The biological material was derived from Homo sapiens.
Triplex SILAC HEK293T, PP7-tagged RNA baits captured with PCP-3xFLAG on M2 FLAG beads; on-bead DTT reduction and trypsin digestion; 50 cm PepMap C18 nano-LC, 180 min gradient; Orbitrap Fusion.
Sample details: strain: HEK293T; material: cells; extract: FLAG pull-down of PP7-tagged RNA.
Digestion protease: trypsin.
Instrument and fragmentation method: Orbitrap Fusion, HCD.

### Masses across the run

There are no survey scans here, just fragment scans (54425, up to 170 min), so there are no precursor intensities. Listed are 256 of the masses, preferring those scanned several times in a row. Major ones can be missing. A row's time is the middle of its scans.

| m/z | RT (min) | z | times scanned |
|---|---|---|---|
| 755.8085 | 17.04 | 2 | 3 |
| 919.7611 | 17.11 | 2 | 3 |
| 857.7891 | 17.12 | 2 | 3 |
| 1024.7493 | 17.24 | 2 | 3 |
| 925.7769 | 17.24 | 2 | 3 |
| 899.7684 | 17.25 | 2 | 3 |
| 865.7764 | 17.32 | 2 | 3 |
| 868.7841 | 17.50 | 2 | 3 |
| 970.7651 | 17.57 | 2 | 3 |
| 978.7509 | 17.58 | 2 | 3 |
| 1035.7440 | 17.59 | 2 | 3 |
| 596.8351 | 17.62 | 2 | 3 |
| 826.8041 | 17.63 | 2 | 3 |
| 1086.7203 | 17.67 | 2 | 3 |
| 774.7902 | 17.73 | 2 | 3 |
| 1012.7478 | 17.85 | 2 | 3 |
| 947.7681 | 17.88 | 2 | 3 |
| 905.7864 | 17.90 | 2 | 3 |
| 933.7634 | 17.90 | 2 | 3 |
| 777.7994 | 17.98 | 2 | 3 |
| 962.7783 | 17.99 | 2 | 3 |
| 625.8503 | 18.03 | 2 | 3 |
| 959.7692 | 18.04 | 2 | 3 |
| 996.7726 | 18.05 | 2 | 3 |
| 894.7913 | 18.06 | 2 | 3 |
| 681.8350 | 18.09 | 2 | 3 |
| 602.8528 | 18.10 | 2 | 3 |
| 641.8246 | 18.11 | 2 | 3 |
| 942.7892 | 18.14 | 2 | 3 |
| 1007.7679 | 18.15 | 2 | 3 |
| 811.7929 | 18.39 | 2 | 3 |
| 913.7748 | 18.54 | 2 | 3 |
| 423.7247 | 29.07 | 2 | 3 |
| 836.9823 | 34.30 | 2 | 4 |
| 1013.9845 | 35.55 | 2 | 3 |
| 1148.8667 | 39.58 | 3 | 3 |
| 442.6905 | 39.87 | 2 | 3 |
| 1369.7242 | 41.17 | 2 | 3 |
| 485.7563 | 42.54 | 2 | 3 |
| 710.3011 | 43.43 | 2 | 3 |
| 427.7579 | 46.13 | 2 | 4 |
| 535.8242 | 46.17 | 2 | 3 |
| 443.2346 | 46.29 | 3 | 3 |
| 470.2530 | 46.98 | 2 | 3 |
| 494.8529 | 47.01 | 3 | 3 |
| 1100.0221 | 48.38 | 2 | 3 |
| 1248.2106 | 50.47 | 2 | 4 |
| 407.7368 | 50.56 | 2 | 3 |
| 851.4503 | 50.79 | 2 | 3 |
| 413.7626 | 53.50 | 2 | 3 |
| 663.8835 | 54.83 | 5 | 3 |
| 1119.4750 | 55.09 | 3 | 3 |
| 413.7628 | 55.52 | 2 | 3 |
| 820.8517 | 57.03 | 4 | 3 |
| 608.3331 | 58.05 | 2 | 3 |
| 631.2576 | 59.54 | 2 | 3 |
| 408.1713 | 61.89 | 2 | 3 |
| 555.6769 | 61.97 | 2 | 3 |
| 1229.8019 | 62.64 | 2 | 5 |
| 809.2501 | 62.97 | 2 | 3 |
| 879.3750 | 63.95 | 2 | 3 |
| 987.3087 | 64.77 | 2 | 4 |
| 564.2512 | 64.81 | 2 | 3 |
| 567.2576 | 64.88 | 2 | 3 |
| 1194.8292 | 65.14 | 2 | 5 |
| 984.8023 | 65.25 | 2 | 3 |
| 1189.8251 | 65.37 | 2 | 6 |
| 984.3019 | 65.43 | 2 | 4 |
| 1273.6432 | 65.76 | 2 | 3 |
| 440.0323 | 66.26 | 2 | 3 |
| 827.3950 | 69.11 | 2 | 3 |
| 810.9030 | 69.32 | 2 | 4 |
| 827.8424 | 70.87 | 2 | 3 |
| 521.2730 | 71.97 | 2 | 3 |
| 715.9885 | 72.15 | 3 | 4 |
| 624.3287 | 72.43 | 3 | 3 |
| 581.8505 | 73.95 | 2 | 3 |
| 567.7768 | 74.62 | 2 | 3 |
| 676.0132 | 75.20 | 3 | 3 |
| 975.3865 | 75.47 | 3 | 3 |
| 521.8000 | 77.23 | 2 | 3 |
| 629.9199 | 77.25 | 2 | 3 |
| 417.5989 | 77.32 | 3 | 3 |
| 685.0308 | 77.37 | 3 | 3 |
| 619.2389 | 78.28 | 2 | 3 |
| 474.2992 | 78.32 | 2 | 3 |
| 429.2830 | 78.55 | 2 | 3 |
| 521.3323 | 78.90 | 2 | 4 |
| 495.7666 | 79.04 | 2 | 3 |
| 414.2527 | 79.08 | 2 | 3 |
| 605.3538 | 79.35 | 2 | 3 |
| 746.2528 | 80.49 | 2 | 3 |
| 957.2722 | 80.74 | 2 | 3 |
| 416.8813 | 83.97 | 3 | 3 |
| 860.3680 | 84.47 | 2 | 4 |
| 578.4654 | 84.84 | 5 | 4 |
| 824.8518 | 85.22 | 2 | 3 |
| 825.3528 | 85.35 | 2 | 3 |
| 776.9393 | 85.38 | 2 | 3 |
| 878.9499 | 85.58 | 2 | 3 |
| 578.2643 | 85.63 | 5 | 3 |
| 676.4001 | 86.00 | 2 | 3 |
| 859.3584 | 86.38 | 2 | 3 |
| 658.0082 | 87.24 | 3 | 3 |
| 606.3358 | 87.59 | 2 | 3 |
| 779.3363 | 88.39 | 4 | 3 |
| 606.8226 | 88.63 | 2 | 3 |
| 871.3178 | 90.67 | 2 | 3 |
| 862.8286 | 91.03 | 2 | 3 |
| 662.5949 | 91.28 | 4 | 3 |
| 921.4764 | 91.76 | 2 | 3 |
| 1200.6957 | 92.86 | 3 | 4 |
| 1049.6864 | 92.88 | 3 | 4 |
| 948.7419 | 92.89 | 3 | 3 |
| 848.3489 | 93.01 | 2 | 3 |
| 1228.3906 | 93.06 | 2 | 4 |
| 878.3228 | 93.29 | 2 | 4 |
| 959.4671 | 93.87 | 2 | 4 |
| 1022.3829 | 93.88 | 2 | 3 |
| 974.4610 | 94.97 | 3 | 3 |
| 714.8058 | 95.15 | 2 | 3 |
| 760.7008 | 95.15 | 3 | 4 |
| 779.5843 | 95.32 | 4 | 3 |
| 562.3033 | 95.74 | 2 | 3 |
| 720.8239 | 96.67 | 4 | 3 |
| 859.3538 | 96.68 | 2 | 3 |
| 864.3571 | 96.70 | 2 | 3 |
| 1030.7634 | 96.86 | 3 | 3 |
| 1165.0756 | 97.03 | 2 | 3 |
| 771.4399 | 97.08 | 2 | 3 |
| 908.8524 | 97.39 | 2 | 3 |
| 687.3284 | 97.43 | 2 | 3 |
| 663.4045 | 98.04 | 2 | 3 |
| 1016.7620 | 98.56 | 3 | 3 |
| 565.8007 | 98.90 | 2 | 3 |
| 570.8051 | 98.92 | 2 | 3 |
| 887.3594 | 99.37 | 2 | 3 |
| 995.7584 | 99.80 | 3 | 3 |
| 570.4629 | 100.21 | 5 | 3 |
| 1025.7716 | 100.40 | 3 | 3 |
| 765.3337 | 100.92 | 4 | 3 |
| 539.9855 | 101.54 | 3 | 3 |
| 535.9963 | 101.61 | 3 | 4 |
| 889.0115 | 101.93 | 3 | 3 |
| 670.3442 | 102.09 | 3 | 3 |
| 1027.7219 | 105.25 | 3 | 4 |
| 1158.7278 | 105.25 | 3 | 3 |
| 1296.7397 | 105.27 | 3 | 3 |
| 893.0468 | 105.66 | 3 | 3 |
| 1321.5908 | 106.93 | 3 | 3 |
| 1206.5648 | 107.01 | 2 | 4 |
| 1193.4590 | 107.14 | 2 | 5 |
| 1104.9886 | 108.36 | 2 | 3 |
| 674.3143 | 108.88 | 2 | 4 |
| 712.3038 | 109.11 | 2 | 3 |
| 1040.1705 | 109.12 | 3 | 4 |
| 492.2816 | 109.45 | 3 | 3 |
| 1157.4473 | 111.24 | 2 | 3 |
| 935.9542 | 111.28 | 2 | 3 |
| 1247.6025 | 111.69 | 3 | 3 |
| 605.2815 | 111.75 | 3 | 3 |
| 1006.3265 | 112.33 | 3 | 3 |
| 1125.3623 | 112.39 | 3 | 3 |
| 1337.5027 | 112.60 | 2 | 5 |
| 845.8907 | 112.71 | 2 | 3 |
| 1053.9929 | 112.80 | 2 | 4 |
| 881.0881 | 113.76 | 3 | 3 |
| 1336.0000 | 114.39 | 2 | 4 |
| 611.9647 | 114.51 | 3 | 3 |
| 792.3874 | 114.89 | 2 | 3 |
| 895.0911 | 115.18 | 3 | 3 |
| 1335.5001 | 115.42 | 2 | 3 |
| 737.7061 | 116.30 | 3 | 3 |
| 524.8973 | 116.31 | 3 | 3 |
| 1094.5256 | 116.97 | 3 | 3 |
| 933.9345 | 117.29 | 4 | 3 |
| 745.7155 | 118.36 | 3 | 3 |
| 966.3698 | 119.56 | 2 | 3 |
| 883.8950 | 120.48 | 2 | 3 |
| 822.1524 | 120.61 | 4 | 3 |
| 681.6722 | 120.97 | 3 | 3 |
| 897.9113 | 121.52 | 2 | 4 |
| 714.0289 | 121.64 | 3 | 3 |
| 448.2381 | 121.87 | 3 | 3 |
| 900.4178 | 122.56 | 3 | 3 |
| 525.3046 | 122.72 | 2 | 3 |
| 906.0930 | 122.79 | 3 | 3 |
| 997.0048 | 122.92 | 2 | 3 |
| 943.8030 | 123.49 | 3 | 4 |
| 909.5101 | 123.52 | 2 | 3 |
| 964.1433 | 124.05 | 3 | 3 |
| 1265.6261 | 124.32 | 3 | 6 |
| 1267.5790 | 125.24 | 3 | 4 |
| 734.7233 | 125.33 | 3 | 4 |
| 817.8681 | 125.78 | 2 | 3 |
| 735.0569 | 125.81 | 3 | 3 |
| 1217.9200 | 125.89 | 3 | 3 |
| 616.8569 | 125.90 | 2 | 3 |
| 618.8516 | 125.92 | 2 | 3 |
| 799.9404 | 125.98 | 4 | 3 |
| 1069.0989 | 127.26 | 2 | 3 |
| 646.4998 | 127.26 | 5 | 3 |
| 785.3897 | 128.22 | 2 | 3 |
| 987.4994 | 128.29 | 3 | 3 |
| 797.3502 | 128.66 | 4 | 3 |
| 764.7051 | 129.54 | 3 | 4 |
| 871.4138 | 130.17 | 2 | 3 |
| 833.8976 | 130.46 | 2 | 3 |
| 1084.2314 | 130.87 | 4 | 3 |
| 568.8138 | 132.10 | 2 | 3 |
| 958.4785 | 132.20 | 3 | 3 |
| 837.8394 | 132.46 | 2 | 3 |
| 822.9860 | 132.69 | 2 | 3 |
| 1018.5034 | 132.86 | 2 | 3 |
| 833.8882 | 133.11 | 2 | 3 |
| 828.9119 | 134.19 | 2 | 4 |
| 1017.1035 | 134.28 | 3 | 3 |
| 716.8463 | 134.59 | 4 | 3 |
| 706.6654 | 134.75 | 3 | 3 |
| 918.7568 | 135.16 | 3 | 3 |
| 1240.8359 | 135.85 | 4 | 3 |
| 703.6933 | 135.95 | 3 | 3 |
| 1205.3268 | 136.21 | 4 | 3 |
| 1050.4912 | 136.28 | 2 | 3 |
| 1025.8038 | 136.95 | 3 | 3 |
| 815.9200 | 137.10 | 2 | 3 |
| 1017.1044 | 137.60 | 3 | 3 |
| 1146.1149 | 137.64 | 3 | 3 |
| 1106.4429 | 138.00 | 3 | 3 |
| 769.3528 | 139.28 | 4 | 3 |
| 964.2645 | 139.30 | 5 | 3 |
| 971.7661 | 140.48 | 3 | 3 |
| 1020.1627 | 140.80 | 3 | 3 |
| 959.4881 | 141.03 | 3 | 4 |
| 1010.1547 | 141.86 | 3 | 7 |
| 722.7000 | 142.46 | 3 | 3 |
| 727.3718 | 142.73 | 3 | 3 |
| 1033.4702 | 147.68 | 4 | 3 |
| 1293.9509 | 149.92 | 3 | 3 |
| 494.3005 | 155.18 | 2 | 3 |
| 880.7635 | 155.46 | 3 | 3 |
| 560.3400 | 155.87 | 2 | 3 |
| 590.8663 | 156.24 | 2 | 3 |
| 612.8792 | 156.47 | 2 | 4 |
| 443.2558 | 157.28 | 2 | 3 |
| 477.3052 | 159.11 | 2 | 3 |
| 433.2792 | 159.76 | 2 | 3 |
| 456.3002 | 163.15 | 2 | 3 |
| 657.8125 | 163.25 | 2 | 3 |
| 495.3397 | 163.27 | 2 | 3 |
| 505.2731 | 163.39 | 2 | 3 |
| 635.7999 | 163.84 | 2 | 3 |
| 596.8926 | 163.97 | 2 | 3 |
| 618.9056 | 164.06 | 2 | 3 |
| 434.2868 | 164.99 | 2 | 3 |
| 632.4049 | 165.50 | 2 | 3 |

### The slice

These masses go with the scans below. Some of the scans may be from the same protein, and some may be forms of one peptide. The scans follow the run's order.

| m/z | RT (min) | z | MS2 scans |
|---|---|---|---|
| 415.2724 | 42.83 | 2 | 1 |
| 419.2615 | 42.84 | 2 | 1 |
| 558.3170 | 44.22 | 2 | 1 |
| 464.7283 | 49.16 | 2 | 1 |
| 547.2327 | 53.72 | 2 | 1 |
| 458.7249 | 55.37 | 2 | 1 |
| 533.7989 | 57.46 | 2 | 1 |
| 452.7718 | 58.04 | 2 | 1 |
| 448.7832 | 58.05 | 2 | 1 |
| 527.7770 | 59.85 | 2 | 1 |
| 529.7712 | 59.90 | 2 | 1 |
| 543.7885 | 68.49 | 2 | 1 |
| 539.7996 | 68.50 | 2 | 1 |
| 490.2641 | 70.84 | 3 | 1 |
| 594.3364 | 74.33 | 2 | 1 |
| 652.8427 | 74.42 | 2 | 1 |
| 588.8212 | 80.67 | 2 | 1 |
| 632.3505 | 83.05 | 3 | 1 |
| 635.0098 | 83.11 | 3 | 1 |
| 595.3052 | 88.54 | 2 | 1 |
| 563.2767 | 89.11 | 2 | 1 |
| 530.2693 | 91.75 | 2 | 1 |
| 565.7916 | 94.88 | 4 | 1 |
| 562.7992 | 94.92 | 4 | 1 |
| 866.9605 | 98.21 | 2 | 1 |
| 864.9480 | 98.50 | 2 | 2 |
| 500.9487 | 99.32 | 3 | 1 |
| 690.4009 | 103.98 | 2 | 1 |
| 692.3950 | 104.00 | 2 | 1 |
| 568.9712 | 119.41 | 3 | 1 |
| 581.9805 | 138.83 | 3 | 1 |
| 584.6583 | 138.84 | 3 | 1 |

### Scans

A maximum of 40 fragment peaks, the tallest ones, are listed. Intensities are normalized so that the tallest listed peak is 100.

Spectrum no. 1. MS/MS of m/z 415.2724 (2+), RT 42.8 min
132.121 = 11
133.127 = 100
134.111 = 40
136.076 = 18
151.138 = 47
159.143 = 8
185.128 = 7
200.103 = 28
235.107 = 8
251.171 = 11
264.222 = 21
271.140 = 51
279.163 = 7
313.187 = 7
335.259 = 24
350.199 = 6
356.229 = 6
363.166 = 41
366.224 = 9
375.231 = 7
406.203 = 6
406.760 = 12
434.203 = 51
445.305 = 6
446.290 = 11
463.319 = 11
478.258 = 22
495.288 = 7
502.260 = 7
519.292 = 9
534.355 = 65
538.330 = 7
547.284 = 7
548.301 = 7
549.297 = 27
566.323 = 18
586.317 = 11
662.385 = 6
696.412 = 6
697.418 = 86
Peaks accounted for: y1 (151.138) | y2 (264.222) | y3 (335.259) | y4 (463.319) | y5 (534.355) | y6 (697.418) | b4 (495.288) | b5 (566.323) | y1-H2O (133.127) | y1-NH3 (134.111) | y4-H2O (445.305) | y4-NH3 (446.290) | b2-NH3 (279.163) | b3-NH3 (350.199) | b4-NH3 (478.258) | b5-NH3 (549.297) | b6-NH3 (662.385) | a5 (538.330) | precursor-NH3 2+ (406.760) | internal-AI (185.128) | internal-AQ (200.103) | internal-YA (235.107) | internal-AQA (271.140) | internal-QAI (313.187) | internal-YAQ (363.166) | internal-YAQA (434.203) | imm Y (136.076)
Sequence: K(+4)YAQAIK(+4)
Probability correct: 99%
Alternatives: none in contention

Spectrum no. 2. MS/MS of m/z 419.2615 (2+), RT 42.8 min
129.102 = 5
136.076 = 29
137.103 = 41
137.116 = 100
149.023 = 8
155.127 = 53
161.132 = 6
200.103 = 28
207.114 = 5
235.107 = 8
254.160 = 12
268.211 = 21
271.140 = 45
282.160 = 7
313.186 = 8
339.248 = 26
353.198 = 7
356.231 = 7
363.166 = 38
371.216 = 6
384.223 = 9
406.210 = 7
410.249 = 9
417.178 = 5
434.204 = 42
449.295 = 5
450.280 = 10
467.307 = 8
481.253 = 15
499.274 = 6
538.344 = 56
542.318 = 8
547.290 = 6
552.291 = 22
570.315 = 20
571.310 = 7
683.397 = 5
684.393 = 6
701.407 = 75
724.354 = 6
Peaks accounted for: y1 (155.127) | y2 (268.211) | y3 (339.248) | y4 (467.307) | y5 (538.344) | y6 (701.407) | b3 (371.216) | b4 (499.274) | b5 (570.315) | b6 (683.397) | y1-H2O (137.116) | y4-H2O (449.295) | y4-NH3 (450.280) | a5 (542.318) | internal-AQ (200.103) | internal-YA-CO (207.114) | internal-YA (235.107) | internal-AQA (271.140) | internal-QAI (313.186) | internal-YAQ (363.166) | internal-AQAI (384.223) | internal-YAQA (434.204) | imm Y (136.076)
Sequence: K(+8)YAQAIK(+8)
Probability correct: 99%
Alternatives: none in contention

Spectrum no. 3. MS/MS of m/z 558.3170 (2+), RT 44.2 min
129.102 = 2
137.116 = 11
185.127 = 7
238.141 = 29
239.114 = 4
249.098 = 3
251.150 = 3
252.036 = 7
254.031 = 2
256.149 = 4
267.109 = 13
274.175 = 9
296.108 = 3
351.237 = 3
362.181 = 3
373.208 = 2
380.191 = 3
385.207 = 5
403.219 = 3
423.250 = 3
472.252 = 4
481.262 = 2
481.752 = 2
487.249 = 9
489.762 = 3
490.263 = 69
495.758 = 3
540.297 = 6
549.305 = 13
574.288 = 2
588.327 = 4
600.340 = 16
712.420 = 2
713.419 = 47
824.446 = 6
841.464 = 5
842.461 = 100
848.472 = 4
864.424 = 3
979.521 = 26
Peaks accounted for: y1 (185.127) | y3 (373.208) | y4 (487.249) | y5 (600.340) | y6 (713.419) | y7 (842.461) | y8 (979.521) | y8 2+ (490.263) | b2 (274.175) | b3 (403.219) | y7-H2O (824.446) | y8-H2O 2+ (481.262) | y8-NH3 2+ (481.752) | b3-H2O (385.207) | internal-HE-CO (239.114) | internal-HE-H2O (249.098) | internal-HE (267.109) | internal-HEL-H2O (362.181) | internal-HEL (380.191)
Sequence: K(+8)HELLNSTR(+10)
Probability correct: 99%
Alternatives: none in contention

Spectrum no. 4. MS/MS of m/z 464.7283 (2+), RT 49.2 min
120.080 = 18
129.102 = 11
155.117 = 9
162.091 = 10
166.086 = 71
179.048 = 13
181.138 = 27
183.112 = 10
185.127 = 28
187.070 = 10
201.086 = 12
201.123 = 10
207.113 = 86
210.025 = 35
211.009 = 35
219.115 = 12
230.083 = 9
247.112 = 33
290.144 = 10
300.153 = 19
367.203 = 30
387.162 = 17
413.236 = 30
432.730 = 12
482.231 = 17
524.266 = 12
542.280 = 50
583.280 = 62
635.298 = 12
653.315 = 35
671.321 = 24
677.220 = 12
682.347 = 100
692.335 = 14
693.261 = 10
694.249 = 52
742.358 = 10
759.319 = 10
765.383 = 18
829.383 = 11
Peaks accounted for: y1 (181.138) | y3 (367.203) | y4 (482.231) | y5 (583.280) | y6 (682.347) | y7 (829.383) | b2 (247.112) | y7-CH4SO (765.383) | b2-CH4SO (183.112) | a2 (219.115) | precursor-CH4SO 2+ (432.730)
Sequence: VM(ox)VTDADR(+6)
Probability correct: 99%
Alternatives: none in contention

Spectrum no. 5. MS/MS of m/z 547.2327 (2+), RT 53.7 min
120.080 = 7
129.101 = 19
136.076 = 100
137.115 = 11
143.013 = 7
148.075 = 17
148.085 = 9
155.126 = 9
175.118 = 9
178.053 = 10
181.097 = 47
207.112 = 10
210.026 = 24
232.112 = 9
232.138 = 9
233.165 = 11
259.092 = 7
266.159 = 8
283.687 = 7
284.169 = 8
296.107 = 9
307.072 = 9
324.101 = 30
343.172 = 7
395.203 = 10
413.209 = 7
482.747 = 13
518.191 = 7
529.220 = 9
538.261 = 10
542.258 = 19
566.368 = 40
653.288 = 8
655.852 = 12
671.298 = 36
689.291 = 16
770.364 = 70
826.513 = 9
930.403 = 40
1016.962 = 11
Peaks accounted for: y1 (155.126) | y2 (284.169) | y3 (413.209) | y4 (542.258) | y5 (671.298) | y6 (770.364) | y7 (930.403) | b2 (324.101) | y1-H2O (137.115) | y2-H2O (266.159) | y3-H2O (395.203) | y5-H2O (653.288) | a2 (296.107) | internal-EE (259.092) | internal-C(cam)VEE (518.191) | imm Y (136.076)
Sequence: YC(cam)VEEEEK(+8)
Probability correct: 99%
Alternatives: none in contention

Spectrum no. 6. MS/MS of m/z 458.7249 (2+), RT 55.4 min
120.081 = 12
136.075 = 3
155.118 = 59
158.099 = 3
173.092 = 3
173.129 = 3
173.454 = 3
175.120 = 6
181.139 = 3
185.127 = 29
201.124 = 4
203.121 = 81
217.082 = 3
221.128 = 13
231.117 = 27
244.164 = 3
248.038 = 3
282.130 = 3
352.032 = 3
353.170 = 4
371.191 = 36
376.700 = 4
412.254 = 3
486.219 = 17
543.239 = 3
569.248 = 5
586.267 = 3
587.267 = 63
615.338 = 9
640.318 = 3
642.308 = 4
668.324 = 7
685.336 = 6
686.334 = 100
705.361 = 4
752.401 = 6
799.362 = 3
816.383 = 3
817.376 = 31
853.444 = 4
Peaks accounted for: y1 (185.127) | y3 (371.191) | y4 (486.219) | y5 (587.267) | y6 (686.334) | y7 (817.376) | b2 (231.117) | y6-H2O (668.324) | y7-H2O (799.362) | a2 (203.121) | internal-VT-CO (173.129) | internal-VT (201.124) | internal-TD (217.082)
Sequence: VMVTDADR(+10)
Probability correct: 99%
Alternatives: none in contention

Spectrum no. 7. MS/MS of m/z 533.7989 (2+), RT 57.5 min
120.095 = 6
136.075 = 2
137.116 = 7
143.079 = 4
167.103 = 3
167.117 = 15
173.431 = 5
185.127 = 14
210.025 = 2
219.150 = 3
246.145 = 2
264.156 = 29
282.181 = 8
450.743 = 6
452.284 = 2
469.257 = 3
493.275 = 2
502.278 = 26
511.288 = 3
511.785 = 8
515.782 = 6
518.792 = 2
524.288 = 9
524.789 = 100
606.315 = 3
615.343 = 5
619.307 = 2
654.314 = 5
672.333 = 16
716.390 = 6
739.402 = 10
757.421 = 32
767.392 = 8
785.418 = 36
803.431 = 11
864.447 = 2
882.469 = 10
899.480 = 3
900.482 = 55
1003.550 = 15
Peaks accounted for: y1 (185.127) | y2 (282.181) | y4 (452.284) | y5 (615.343) | y6 (716.390) | y7 (803.431) | y8 (900.482) | y8 2+ (450.743) | b6 (672.333) | b7 (785.418) | b8 (882.469) | y1-H2O (167.117) | a7 (757.421) | precursor-H2O 2+ (524.789) | internal-PSTYGI (619.307) | imm Y (136.075)
Sequence: R(+10)PSTYGIPR(+10)
Probability correct: 99%
Alternatives: none in contention

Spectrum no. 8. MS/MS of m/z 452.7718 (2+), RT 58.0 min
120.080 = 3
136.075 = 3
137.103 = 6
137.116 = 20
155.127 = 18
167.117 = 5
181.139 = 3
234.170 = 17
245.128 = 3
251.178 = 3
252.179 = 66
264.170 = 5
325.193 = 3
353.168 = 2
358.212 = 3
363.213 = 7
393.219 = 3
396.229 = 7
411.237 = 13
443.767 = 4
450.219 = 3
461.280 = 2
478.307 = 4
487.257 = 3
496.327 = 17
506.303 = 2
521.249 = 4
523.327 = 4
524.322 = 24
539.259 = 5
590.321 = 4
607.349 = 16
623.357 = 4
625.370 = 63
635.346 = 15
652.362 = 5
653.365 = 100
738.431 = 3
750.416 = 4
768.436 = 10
Peaks accounted for: y1 (155.127) | y2 (252.179) | y6 (738.431) | b2 (264.170) | b3 (411.237) | b4 (524.322) | b5 (653.365) | b6 (750.416) | y1-H2O (137.116) | y2-H2O (234.170) | y3-H2O (363.213) | y5-H2O (623.357) | a4 (496.327) | a5 (625.370) | precursor-H2O 2+ (443.767) | internal-PF (245.128) | internal-PFL (358.212) | internal-PFLE (487.257) | imm F (120.080)
Sequence: R(+10)PFLEPK(+8)
Probability correct: 99%
Alternatives: none in contention

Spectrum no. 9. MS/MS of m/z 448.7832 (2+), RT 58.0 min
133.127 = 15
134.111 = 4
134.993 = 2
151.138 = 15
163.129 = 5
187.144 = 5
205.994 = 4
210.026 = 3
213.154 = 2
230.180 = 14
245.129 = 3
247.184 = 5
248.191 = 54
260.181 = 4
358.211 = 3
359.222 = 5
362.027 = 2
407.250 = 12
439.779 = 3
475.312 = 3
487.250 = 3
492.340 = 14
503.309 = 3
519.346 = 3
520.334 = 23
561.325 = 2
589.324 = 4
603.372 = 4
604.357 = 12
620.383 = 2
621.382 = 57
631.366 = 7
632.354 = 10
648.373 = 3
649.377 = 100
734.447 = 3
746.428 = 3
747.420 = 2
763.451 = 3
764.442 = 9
Peaks accounted for: y1 (151.138) | y2 (248.191) | b2 (260.181) | b3 (407.250) | b4 (520.334) | b5 (649.377) | b6 (746.428) | y1-H2O (133.127) | y1-NH3 (134.111) | y2-H2O (230.180) | y3-H2O (359.222) | b4-NH3 (503.309) | b5-H2O (631.366) | b5-NH3 (632.354) | a4 (492.340) | a5 (621.382) | precursor-H2O 2+ (439.779) | internal-PF (245.129) | internal-PFL (358.211)
Sequence: R(+6)PFLEPK(+4)
Probability correct: 99%
Alternatives: none in contention

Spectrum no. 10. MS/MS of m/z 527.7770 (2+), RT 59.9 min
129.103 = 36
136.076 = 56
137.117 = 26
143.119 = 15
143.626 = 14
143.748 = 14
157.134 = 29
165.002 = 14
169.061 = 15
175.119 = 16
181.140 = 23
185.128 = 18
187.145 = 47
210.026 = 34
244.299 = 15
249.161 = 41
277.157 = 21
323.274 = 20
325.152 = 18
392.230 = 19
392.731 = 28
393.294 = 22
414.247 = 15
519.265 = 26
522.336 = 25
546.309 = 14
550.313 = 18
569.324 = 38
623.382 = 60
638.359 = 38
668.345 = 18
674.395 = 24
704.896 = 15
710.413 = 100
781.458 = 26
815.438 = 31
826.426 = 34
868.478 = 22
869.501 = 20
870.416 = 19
Peaks accounted for: y1 (181.140) | y3 (393.294) | y4 (522.336) | y5 (623.382) | y6 (710.413) | y7 (781.458) | y8 (868.478) | b2-H2O (169.061) | precursor-NH3 2+ (519.265)
Sequence: EGSASTEVLR(+6)
Probability correct: 99%
Alternatives: none in contention

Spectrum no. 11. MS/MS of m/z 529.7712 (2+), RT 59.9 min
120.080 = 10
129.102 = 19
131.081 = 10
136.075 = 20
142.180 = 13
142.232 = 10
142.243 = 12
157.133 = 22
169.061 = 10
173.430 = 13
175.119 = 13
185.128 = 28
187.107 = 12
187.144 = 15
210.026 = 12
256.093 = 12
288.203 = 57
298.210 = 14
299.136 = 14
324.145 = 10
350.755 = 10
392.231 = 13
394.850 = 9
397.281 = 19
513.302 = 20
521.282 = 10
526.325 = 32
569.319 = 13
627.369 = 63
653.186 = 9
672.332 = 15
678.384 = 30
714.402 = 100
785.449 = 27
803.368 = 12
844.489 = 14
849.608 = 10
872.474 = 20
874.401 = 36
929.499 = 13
Relative to scan 10, this peptide measures about 3.99 Da heavier. Moved by the same mass: scan 10's y1 to 185.128, y3 to 397.281, y4 to 526.325, y5 to 627.369, y6 to 714.402.
Peaks accounted for: y1 (185.128) | y2 (298.210) | y3 (397.281) | y4 (526.325) | y5 (627.369) | y6 (714.402) | y7 (785.449) | y8 (872.474) | y9 (929.499) | b9 (874.401) | b2-H2O (169.061) | b3-H2O (256.093)
Sequence: EGSASTEVLR(+10)
Probability correct: 99%
Alternatives: none in contention

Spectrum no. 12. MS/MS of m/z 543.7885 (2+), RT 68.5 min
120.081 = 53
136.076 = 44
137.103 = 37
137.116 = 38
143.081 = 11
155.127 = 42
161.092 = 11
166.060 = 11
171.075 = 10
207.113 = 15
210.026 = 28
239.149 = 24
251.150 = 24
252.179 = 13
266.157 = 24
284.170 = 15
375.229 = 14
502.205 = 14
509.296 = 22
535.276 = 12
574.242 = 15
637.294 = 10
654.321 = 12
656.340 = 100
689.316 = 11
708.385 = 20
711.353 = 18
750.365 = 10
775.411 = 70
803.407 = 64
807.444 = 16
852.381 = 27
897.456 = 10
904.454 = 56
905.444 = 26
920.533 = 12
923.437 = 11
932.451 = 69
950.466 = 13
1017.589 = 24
Peaks accounted for: y1 (155.127) | y2 (284.170) | b5 (656.340) | b6 (803.407) | b7 (932.451) | y1-H2O (137.116) | y2-H2O (266.157) | a6 (775.411) | a7 (904.454) | precursor-NH3 2+ (535.276) | imm F (120.081)
Sequence: VR(+10)EFNFEK(+8)
Probability correct: 45%
Alternatives: none in contention

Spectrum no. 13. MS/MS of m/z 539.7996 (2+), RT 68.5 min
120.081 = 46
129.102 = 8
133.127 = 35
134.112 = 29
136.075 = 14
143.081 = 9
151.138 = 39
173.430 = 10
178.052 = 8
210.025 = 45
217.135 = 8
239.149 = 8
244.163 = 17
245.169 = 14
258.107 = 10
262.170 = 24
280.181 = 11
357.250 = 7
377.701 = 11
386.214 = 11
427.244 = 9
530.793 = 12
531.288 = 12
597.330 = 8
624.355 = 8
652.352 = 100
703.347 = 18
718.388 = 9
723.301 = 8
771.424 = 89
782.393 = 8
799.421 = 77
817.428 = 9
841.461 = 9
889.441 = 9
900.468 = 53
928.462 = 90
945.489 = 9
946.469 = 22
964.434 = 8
Peaks accounted for: y1 (151.138) | y2 (280.181) | y3 (427.244) | b5 (652.352) | b6 (799.421) | b7 (928.462) | y1-H2O (133.127) | y1-NH3 (134.112) | y2-H2O (262.170) | b2-NH3 (245.169) | b6-NH3 (782.393) | a5 (624.355) | a6 (771.424) | a7 (900.468) | precursor-H2O 2+ (530.793) | precursor-NH3 2+ (531.288) | imm F (120.081)
Sequence: VR(+6)EFNFEK(+4)
Probability correct: 65%
Alternatives: none in contention

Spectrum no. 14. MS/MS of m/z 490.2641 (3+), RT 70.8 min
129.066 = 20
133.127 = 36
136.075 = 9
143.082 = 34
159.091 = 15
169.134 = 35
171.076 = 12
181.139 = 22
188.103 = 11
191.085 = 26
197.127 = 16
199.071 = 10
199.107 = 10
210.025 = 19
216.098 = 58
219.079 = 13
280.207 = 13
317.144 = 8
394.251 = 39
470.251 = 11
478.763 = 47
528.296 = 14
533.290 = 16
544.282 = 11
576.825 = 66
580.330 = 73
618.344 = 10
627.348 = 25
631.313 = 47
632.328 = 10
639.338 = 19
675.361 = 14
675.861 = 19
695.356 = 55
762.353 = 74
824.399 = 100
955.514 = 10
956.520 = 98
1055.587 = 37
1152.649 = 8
Peaks accounted for: y1 (181.139) | y2 (280.207) | y3 (394.251) | y4 (580.330) | y5 (695.356) | y6 (824.399) | y7 (956.520) | y7 2+ (478.763) | y8 (1055.587) | y8 2+ (528.296) | y9 (1152.649) | y9 2+ (576.825) | y10 2+ (627.348) | b2 (216.098) | b3 (317.144) | y7-NH3 2+ (470.251) | y10-H2O 2+ (618.344) | y11-H2O 2+ (675.361) | y11-NH3 2+ (675.861) | b2-NH3 (199.071) | a2 (188.103) | internal-PV-CO (169.134) | internal-PV (197.127) | internal-TP (199.107) | imm W (159.091)
Sequence: TNTPVK(+4)EDWNVR(+6)
Probability correct: 99%
Alternatives: none in contention

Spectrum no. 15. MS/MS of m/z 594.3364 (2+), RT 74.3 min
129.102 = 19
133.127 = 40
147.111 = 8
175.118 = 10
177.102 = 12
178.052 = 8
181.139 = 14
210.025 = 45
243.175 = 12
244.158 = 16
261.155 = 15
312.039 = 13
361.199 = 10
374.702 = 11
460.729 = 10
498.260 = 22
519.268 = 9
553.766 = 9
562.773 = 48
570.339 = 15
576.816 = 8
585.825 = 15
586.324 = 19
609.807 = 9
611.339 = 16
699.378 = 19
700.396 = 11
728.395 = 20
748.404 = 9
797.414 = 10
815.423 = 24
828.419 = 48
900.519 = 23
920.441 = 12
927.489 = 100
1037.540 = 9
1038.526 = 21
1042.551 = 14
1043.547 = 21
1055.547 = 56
Peaks accounted for: y1 (181.139) | y4 (570.339) | y5 (699.378) | y6 (828.419) | y7 (927.489) | y8 (1055.547) | y8-H2O (1037.540) | y8-NH3 (1038.526) | y8-H2O 2+ (519.268) | b2-H2O (243.175) | b2-NH3 (244.158) | precursor-NH3 2+ (585.825) | precursor-NH3 2+ 13C (586.324)
Sequence: K(+4)QVEELFER(+6)
Probability correct: 99%
Alternatives: none in contention

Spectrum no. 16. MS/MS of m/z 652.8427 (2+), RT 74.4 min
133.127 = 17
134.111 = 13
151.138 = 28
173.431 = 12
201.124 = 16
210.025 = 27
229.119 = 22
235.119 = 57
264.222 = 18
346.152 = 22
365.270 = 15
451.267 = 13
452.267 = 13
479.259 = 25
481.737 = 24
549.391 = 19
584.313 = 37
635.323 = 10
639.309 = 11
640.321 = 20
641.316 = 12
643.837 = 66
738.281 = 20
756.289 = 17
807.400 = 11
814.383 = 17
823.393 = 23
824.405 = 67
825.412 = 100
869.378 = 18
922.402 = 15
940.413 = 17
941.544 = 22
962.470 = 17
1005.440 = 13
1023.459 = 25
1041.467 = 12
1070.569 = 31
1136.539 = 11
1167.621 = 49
Peaks accounted for: y1 (151.138) | y2 (264.222) | y3 (365.270) | y5 (549.391) | y9 (1070.569) | y10 (1167.621) | y10 2+ (584.313) | b2 (235.119) | b6 (756.289) | b7 (869.378) | b8 (940.413) | b9 (1041.467) | y1-H2O (133.127) | y1-NH3 (134.111) | b3-H2O (346.152) | b6-H2O (738.281) | b8-H2O (922.402) | b9-H2O (1023.459) | b10-H2O (1136.539) | precursor-H2O 2+ (643.837) | internal-DL-CO (201.124) | internal-DL (229.119)
Sequence: HPENYDLATLK(+4)
Probability correct: 99%
Alternatives: none in contention

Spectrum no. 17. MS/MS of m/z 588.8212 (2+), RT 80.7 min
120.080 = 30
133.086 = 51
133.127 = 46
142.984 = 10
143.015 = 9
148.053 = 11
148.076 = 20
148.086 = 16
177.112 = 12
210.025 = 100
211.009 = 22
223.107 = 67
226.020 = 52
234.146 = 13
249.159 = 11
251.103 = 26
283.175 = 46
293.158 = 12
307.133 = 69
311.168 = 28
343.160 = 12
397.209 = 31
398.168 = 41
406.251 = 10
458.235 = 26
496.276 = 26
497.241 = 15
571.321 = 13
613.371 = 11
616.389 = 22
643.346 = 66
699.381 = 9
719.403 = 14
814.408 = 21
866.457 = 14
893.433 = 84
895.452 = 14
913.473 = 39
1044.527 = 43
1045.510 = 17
Peaks accounted for: y2 (311.168) | y3 (458.235) | y4 (571.321) | y5 (699.381) | y6 (814.408) | y7 (913.473) | y8 (1044.527) | b6 (719.403) | y1-H2O (133.127) | y2-H2O (293.158) | y7-H2O (895.452) | internal-VDQ (343.160) | imm F (120.080)
Sequence: K(+4)MVDQLFC(cam)K(+4)
Probability correct: 99%
Alternatives: none in contention

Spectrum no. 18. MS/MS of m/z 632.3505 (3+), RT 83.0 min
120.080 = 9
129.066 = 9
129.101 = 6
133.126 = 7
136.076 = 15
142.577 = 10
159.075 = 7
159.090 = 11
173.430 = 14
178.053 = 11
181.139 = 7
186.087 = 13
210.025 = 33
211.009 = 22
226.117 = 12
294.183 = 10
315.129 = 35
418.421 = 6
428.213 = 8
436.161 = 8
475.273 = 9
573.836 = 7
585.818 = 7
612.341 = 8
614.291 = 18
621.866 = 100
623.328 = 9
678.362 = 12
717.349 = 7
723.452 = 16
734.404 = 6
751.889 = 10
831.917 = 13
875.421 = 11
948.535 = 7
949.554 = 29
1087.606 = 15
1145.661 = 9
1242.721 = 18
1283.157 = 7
Peaks accounted for: y1 (181.139) | y7 (723.452) | y9 (949.554) | y9 2+ (475.273) | y11 (1145.661) | y12 (1242.721) | y12 2+ (621.866) | b2 (186.087) | b3 (315.129) | b4 (428.213) | internal-AG (129.066) | internal-PQ (226.117) | internal-PPV (294.183)
Sequence: ANELPQPPVPEPANAGK(+4)R(+6)
Probability correct: 90%
Alternatives: none in contention

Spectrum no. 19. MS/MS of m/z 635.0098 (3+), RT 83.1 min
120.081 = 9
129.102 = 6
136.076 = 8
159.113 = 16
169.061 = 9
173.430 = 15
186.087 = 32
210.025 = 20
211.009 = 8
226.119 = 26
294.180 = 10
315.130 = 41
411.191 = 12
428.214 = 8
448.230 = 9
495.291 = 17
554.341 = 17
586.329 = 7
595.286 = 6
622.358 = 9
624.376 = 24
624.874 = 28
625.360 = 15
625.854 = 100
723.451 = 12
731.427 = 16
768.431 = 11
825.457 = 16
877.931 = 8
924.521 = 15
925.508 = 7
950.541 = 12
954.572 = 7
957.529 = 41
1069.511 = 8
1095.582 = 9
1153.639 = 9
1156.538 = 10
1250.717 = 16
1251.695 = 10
Compared with scan 18, this peptide measures about 7.98 Da heavier. The peaks in common include that scan's b2, b3 and b4. Moved by the same mass, divided by the ion's charge: scan 18's y7 to 731.427, y9 to 957.529, y11 to 1153.639, y12 to 1250.717, y12 2+ to 625.854.
Peaks accounted for: y7 (731.427) | y9 (957.529) | y11 (1153.639) | y12 (1250.717) | y12 2+ (625.854) | b2 (186.087) | b3 (315.130) | b4 (428.214) | b2-NH3 (169.061) | b4-NH3 (411.191) | internal-PQ (226.119) | internal-PPV (294.180)
Sequence: ANELPQPPVPEPANAGK(+8)R(+10)
Probability correct: 90%
Alternatives: none in contention

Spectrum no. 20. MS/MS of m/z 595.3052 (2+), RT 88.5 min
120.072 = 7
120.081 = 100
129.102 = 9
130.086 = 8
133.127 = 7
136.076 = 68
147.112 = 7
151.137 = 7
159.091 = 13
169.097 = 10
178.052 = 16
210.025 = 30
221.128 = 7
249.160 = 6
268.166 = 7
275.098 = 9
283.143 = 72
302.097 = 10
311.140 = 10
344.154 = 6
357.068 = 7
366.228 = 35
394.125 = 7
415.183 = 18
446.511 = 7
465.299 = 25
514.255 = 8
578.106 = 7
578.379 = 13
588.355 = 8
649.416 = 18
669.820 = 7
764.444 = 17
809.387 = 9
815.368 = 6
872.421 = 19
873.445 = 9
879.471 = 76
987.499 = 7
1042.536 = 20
Peaks accounted for: y1 (151.137) | y3 (366.228) | y4 (465.299) | y5 (578.379) | y6 (649.416) | y7 (764.444) | y8 (879.471) | y9 (1042.536) | b2 (311.140) | y1-H2O (133.127) | a2 (283.143) | internal-DDA (302.097) | internal-YDD (394.125) | internal-DDAI (415.183) | imm F (120.081) | imm Y (136.076)
Sequence: FYDDAIVSQK(+4)
Probability correct: 99%
Alternatives: none in contention

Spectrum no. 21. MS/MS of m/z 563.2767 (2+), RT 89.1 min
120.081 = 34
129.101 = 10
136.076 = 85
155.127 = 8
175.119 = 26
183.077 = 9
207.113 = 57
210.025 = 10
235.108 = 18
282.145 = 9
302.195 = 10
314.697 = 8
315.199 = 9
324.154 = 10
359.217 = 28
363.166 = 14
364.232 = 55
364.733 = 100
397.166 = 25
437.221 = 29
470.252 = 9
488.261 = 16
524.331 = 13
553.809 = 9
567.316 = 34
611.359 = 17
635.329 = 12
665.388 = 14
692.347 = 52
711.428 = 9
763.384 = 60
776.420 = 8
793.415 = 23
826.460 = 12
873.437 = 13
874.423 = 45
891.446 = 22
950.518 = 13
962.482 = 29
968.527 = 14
Peaks accounted for: y1 (155.127) | y2 (302.195) | y3 (359.217) | y4 (488.261) | y5 (635.329) | y6 (692.347) | y7 (763.384) | y8 (891.446) | y9 (962.482) | b2 (235.108) | b3 (363.166) | y4-H2O (470.252) | y8-H2O (873.437) | y8-NH3 (874.423) | y8-H2O 2+ (437.221) | a2 (207.113) | imm F (120.081) | imm Y (136.076)
Sequence: YAQAGFEGFK(+8)
Probability correct: 99%
Alternatives: none in contention

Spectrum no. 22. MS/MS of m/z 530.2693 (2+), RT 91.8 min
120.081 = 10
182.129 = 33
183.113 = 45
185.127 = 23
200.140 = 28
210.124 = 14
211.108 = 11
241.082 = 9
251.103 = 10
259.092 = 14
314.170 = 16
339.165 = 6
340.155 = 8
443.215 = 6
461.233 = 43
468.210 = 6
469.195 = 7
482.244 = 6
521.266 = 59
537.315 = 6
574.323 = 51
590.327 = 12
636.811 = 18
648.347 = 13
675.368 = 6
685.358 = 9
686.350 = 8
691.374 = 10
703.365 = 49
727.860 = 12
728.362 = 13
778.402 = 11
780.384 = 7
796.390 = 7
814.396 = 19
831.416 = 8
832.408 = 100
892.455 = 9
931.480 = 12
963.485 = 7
Peaks accounted for: y1 (185.127) | y2 (314.170) | y4 (574.323) | y5 (703.365) | y6 (832.408) | y7 (931.480) | y5-H2O (685.358) | y6-H2O (814.396) | b2-H2O (210.124) | b2-NH3 (211.108) | b3-H2O (339.165) | b4-H2O (468.210) | b4-NH3 (469.195) | b6-H2O (728.362) | a2 (200.140) | precursor-H2O 2+ (521.266) | internal-EE-H2O (241.082) | internal-EE (259.092) | imm F (120.081)
Sequence: QVEELFER(+10)
Probability correct: 99%
Alternatives: none in contention

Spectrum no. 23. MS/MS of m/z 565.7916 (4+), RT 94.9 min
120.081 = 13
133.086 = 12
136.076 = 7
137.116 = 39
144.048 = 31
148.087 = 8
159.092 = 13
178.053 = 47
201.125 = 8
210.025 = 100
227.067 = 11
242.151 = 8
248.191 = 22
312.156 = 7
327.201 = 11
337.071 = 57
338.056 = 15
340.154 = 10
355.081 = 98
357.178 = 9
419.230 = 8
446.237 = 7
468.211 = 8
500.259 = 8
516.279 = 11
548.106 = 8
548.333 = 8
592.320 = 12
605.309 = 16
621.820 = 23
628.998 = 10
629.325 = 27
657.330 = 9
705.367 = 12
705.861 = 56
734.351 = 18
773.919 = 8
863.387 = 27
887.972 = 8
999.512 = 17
Peaks accounted for: y3 (419.230) | y4 (605.309) | y5 (734.351) | y6 (863.387) | y7 (999.512) | y7 2+ (500.259) | y10 2+ (621.820) | y11 2+ (657.330) | y12 2+ (705.861) | y13 2+ (773.919) | y13 3+ (516.279) | y15 2+ (887.972) | y15 3+ (592.320) | b2-H2O (227.067) | b3-H2O (340.154) | b4-H2O (468.211) | internal-DLQ (357.178) | internal-PASGVK(+8) (548.333) | imm Y (136.076) | imm W (159.092)
Sequence: EDLQLDK(+8)PASGVK(+8)EEWYAR(+10)
Probability correct: 99%
Alternatives: none in contention

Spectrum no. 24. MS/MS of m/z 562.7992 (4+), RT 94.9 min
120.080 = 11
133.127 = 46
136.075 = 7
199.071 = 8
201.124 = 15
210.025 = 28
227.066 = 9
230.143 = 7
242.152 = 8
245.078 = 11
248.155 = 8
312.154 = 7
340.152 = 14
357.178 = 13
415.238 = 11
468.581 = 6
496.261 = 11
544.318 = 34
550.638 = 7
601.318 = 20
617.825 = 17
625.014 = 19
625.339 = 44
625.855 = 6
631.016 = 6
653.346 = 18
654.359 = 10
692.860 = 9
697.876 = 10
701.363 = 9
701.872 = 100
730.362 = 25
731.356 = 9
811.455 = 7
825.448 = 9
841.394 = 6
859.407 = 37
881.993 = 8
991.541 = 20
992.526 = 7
Peaks accounted for: y3 (415.238) | y4 (601.318) | y5 (730.362) | y6 (859.407) | y7 (991.541) | y7 2+ (496.261) | y10 2+ (617.825) | y11 2+ (653.346) | y12 2+ (701.872) | y14 2+ (825.448) | y14 3+ (550.638) | y15 2+ (881.993) | y16 3+ (631.016) | b2 (245.078) | y5-NH3 2+ (357.178) | y6-H2O (841.394) | y12-H2O 2+ (692.860) | b2-H2O (227.066) | b3-H2O (340.152) | internal-LQ (242.152) | internal-DK(+4) (248.155) | imm Y (136.075)
Sequence: EDLQLDK(+4)PASGVK(+4)EEWYAR(+6)
Probability correct: 99%
Alternatives: none in contention

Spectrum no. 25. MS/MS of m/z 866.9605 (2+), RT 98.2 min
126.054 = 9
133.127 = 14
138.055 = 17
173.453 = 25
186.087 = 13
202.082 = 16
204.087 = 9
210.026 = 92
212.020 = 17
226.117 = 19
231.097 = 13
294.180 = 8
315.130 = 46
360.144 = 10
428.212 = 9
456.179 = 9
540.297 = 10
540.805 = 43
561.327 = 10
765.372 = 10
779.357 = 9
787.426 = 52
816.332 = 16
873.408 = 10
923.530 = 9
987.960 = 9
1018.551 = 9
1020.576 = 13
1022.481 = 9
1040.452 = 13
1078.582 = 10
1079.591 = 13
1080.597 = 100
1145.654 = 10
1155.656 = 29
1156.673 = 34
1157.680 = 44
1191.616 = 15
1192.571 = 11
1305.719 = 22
Compared with scan 18, this peptide measures about 162.12 Da lighter. The peaks in common include scan 18's b2, b3 and b4. Shifted by that mass, divided by the ion's charge: scan 18's y7 to 561.327 (y6 here), y9 to 787.426 (y8 here), y12 to 1080.597 (y11 here), y12 2+ to 540.805 (y11 2+ here).
Peaks accounted for: y6 (561.327) | y8 (787.426) | y11 (1080.597) | y11 2+ (540.805) | y13 (1305.719) | b2 (186.087) | b3 (315.130) | b4 (428.212) | y1-H2O (133.127) | y12-NH3 (1191.616) | internal-PPV (294.180)
Sequence: ANELPQPPVPEPANAGK(+4)
Probability correct: 90%
Alternatives: none in contention

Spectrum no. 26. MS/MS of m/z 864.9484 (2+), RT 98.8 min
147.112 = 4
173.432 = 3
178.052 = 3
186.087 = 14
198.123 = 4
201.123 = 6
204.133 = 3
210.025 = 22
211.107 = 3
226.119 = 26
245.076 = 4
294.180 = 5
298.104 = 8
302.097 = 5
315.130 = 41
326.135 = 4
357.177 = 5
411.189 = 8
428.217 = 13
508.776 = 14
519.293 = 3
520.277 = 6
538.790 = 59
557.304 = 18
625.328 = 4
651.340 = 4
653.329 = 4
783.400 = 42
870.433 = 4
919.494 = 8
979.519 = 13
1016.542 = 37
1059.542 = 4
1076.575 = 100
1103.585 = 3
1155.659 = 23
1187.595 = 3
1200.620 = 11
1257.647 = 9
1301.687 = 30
Relative to scan 25, this peptide measures about 4.02 Da lighter. The peaks in common include that scan's b2, b3 and b4. Moved by the same mass, divided by the ion's charge: that scan's y6 to 557.304, y8 to 783.400, y11 to 1076.575, y11 2+ to 538.790, y13 to 1301.687.
Peaks accounted for: y1 (147.112) | y2 (204.133) | y6 (557.304) | y8 (783.400) | y10 (979.519) | y11 (1076.575) | y11 2+ (538.790) | y13 (1301.687) | y13 2+ (651.340) | b2 (186.087) | b3 (315.130) | b4 (428.217) | b6 (653.329) | y11-NH3 (1059.542) | y12-NH3 (1187.595) | b3-NH3 (298.104) | b4-NH3 (411.189) | a6 (625.328) | internal-PQ-CO (198.123) | internal-PQ (226.119) | internal-PPV (294.180) | internal-NEL (357.177) | internal-PQPPV (519.293) | internal-PPVPE (520.277)
Sequence: ANELPQPPVPEPANAGK
Probability correct: 99%
Alternatives: none in contention

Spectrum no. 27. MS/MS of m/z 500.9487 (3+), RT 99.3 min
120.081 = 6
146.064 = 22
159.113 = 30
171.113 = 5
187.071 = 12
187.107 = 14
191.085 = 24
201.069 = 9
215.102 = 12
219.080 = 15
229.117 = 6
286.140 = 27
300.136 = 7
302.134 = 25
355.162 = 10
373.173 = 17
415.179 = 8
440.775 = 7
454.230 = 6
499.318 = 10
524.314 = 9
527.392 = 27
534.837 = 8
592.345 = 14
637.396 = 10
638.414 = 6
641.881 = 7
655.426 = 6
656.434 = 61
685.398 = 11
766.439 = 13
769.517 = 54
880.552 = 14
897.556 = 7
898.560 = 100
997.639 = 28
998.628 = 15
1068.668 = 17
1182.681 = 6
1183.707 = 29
Peaks accounted for: y4 (527.392) | y5 (656.434) | y6 (769.517) | y7 (898.560) | y8 2+ (499.318) | y9 (1068.668) | y9 2+ (534.837) | y10 2+ (592.345) | y11 2+ (641.881) | y12 2+ (685.398) | b2 (219.080) | y7-H2O (880.552) | y7-H2O 2+ (440.775) | b2-H2O (201.069) | b3-H2O (300.136) | a2 (191.085) | internal-SV-CO (159.113) | internal-AV (171.113) | internal-DA (187.071) | internal-SV (187.107) | internal-VD (215.102) | internal-VE (229.117) | internal-VDA (286.140) | internal-SVD (302.134) | internal-SVDA (373.173)
Sequence: MSVDAVEIETLR(+6)K(+4)
Probability correct: 99%
Alternatives: none in contention

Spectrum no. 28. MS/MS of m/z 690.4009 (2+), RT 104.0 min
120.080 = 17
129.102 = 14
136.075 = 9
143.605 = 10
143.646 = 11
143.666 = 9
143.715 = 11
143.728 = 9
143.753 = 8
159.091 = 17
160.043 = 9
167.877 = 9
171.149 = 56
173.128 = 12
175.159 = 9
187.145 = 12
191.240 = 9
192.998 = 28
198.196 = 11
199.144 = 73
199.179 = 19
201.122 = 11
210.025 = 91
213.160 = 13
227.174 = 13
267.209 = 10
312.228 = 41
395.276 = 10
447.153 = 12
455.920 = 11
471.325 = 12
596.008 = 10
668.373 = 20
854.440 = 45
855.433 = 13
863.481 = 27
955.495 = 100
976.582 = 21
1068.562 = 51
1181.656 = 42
Peaks accounted for: y6 (668.373) | y8 (854.440) | y9 (955.495) | y10 (1068.562) | y11 (1181.656) | b2 (199.144) | b3 (312.228) | a2 (171.149) | internal-LL-CO (199.179) | internal-VL (213.160) | internal-LL (227.174)
Sequence: VVLLTGETSTDLK(+4)
Probability correct: 80%
Alternatives: none in contention

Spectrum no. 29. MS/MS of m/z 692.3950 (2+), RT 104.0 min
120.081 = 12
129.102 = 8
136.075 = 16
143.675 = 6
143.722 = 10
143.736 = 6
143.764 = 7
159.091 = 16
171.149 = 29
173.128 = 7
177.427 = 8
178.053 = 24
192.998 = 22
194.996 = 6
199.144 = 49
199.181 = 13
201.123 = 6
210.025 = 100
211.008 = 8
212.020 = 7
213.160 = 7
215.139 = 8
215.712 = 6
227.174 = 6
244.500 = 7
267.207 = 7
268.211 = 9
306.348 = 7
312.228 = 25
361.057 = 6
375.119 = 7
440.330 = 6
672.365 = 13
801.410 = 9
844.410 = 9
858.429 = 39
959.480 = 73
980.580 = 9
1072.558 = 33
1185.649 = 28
Peaks accounted for: y2 (268.211) | y6 (672.365) | y7 (801.410) | y8 (858.429) | y9 (959.480) | y10 (1072.558) | y11 (1185.649) | b2 (199.144) | b3 (312.228) | a2 (171.149) | internal-LL-CO (199.181) | internal-VL (213.160) | internal-LT (215.139) | internal-LL (227.174)
Sequence: VVLLTGETSTDLK(+8)
Probability correct: 99%
Alternatives: none in contention

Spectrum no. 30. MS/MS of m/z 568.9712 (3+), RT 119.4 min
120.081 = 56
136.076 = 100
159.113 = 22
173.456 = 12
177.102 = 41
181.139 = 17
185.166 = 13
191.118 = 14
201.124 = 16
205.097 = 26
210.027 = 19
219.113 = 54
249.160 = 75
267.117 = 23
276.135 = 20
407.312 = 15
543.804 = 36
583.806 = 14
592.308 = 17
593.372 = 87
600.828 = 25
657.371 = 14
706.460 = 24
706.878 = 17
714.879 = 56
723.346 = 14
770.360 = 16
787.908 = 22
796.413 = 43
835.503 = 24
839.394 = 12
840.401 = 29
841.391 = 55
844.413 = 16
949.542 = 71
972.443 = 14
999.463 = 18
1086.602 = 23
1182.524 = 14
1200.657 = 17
Peaks accounted for: y1 (181.139) | y3 (407.312) | y5 (593.372) | y6 (706.460) | y7 (835.503) | y8 (949.542) | y9 (1086.602) | y9 2+ (543.804) | y10 (1200.657) | y10 2+ (600.828) | y11 2+ (657.371) | y12 2+ (714.879) | y13 2+ (796.413) | b8 (999.463) | y10-NH3 2+ (592.308) | y13-NH3 2+ (787.908) | a2 (249.160) | imm Y (136.076)
Sequence: LYDLNHNEIGELIR(+6)
Probability correct: 99%
Alternatives: none in contention

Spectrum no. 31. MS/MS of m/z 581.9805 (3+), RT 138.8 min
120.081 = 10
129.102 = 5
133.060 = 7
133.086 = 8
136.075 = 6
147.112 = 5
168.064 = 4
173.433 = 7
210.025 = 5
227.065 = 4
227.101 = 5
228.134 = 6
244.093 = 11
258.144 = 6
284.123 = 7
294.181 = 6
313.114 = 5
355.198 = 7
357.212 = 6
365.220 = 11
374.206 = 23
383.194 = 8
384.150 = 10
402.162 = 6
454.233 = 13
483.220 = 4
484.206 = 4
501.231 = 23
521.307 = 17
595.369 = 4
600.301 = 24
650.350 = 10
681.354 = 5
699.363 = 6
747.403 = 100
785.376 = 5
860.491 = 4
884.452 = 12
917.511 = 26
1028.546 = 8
Peaks accounted for: y1 (147.112) | y2 (294.181) | y3 (365.220) | y5 (521.307) | y6 (650.350) | y7 (747.403) | y7 2+ (374.206) | y8 (860.491) | y9 (917.511) | b2 (244.093) | b4 (402.162) | b5 (501.231) | b6 (600.301) | b7 (699.363) | b9 (884.452) | y1-H2O (129.102) | y10-NH3 (1028.546) | b2-NH3 (227.065) | b3-H2O (313.114) | b4-H2O (384.150) | b5-H2O (483.220) | b5-NH3 (484.206) | b7-H2O (681.354) | internal-PE (227.101) | internal-VQ (228.134) | internal-SAV (258.144) | internal-PEG (284.123) | internal-SAVV (357.212) | internal-PEGV (383.194) | internal-PEGVA (454.233) | imm F (120.081)
Sequence: DQSAVVVQGLPEGVAFK
Probability correct: 99%
Alternatives: none in contention

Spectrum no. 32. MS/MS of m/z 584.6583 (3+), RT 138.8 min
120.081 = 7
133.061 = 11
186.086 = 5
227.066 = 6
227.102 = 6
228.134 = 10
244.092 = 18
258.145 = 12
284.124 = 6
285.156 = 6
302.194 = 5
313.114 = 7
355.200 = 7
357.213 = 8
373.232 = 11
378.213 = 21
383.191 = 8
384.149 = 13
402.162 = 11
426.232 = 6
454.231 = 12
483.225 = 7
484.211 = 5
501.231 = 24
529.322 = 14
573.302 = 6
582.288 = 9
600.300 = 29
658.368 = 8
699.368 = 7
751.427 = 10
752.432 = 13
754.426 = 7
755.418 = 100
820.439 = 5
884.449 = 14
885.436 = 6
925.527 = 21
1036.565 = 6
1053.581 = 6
Compared with scan 31, the neutral mass is about 8.03 Da heavier. Shared peaks include that scan's b2, b4, b5, b6, b7 and b9. Moved by the same mass, divided by the ion's charge: that scan's y6 to 658.368, y7 2+ to 378.213, y9 to 925.527.
Peaks accounted for: y2 (302.194) | y3 (373.232) | y5 (529.322) | y6 (658.368) | y7 (755.418) | y7 2+ (378.213) | y9 (925.527) | y10 (1053.581) | b2 (244.092) | b4 (402.162) | b5 (501.231) | b6 (600.300) | b7 (699.368) | b9 (884.449) | y10-NH3 (1036.565) | b2-NH3 (227.066) | b3-H2O (313.114) | b4-H2O (384.149) | b5-H2O (483.225) | b6-H2O (582.288) | internal-QG (186.086) | internal-PE (227.102) | internal-VQ (228.134) | internal-SAV (258.145) | internal-PEG (284.124) | internal-VQG (285.156) | internal-SAVV (357.213) | internal-PEGV (383.191) | internal-PEGVA (454.231) | imm F (120.081)
Sequence: DQSAVVVQGLPEGVAFK(+8)
Probability correct: 90%
Alternatives: none in contention

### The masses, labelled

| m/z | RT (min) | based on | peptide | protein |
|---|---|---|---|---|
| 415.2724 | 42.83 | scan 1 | K(+4)YAQAIK(+4) | GTF2I |
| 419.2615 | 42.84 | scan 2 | K(+8)YAQAIK(+8) | GTF2I |
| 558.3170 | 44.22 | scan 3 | K(+8)HELLNSTR(+10) | GTF2I |
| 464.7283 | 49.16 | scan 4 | VM(ox)VTDADR(+6) | GTF2I |
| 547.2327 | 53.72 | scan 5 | YC(cam)VEEEEK(+8) | GTF2I |
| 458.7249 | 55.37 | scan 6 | VMVTDADR(+10) | GTF2I |
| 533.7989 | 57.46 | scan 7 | R(+10)PSTYGIPR(+10) | GTF2I |
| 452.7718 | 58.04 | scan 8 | R(+10)PFLEPK(+8) | GTF2I |
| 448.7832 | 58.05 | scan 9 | R(+6)PFLEPK(+4) | GTF2I |
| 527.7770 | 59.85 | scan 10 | EGSASTEVLR(+6) | SNRNP200 |
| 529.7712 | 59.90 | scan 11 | EGSASTEVLR(+10) | SNRNP200 |
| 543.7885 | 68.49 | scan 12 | VR(+10)EFNFEK(+8) (only a guess) | GTF2I, if the peptide is right |
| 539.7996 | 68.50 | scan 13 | VR(+6)EFNFEK(+4) (uncertain) | GTF2I, if the peptide is right |
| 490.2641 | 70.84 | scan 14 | TNTPVK(+4)EDWNVR(+6) | GTF2I |
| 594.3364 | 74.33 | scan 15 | K(+4)QVEELFER(+6) | GTF2I |
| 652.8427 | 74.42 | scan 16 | HPENYDLATLK(+4) | GTF2I (or a close relative) |
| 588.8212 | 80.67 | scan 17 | K(+4)MVDQLFC(cam)K(+4) | GTF2I |
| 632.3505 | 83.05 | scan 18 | ANELPQPPVPEPANAGK(+4)R(+6) | GTF2I |
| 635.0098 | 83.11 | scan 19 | ANELPQPPVPEPANAGK(+8)R(+10) | GTF2I |
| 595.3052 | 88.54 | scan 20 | FYDDAIVSQK(+4) | SNRNP200 |
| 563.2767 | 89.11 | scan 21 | YAQAGFEGFK(+8) | SNRNP200 |
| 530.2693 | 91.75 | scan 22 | QVEELFER(+10) | GTF2I |
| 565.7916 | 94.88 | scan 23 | EDLQLDK(+8)PASGVK(+8)EEWYAR(+10) | GTF2I |
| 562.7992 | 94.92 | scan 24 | EDLQLDK(+4)PASGVK(+4)EEWYAR(+6) | GTF2I |
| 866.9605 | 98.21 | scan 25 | ANELPQPPVPEPANAGK(+4) | GTF2I |
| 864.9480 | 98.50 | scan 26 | ANELPQPPVPEPANAGK | GTF2I |
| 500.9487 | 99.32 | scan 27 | MSVDAVEIETLR(+6)K(+4) | GTF2I |
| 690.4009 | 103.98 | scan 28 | VVLLTGETSTDLK(+4) (uncertain) | SNRNP200, if the peptide is right |
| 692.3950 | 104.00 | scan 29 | VVLLTGETSTDLK(+8) | SNRNP200 |
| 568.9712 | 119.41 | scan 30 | LYDLNHNEIGELIR(+6) | SNRNP200 |
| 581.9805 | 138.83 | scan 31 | DQSAVVVQGLPEGVAFK | GTF2I |
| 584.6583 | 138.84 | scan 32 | DQSAVVVQGLPEGVAFK(+8) | GTF2I |

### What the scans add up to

- Scans 1, 2, 3, 4, 5, 6, 7, 8, 9, 14, 15, 16, 17, 18, 19, 22, 23, 24, 25, 26, 27, 31 and 32: 16 peptides of General transcription factor II-I (GTF2I, P78347). These scans cover residues 79-86, 102-114, 144-171, 186-192, 199-206, 327-344, 363-378, 410-418, 435-462, 468-476 and 556-567 of its 998 residues. 1 of the peptides could also come from a close relative. Scans 12 and 13 may belong here too.
- Scans 10, 11, 20, 21, 29 and 30: 5 peptides of U5 small nuclear ribonucleoprotein 200 kDa helicase (SNRNP200, O75643). These scans cover residues 275-284, 470-479, 754-763, 1153-1166 and 1405-1417 of its 2136 residues. Scan 28 may belong here too.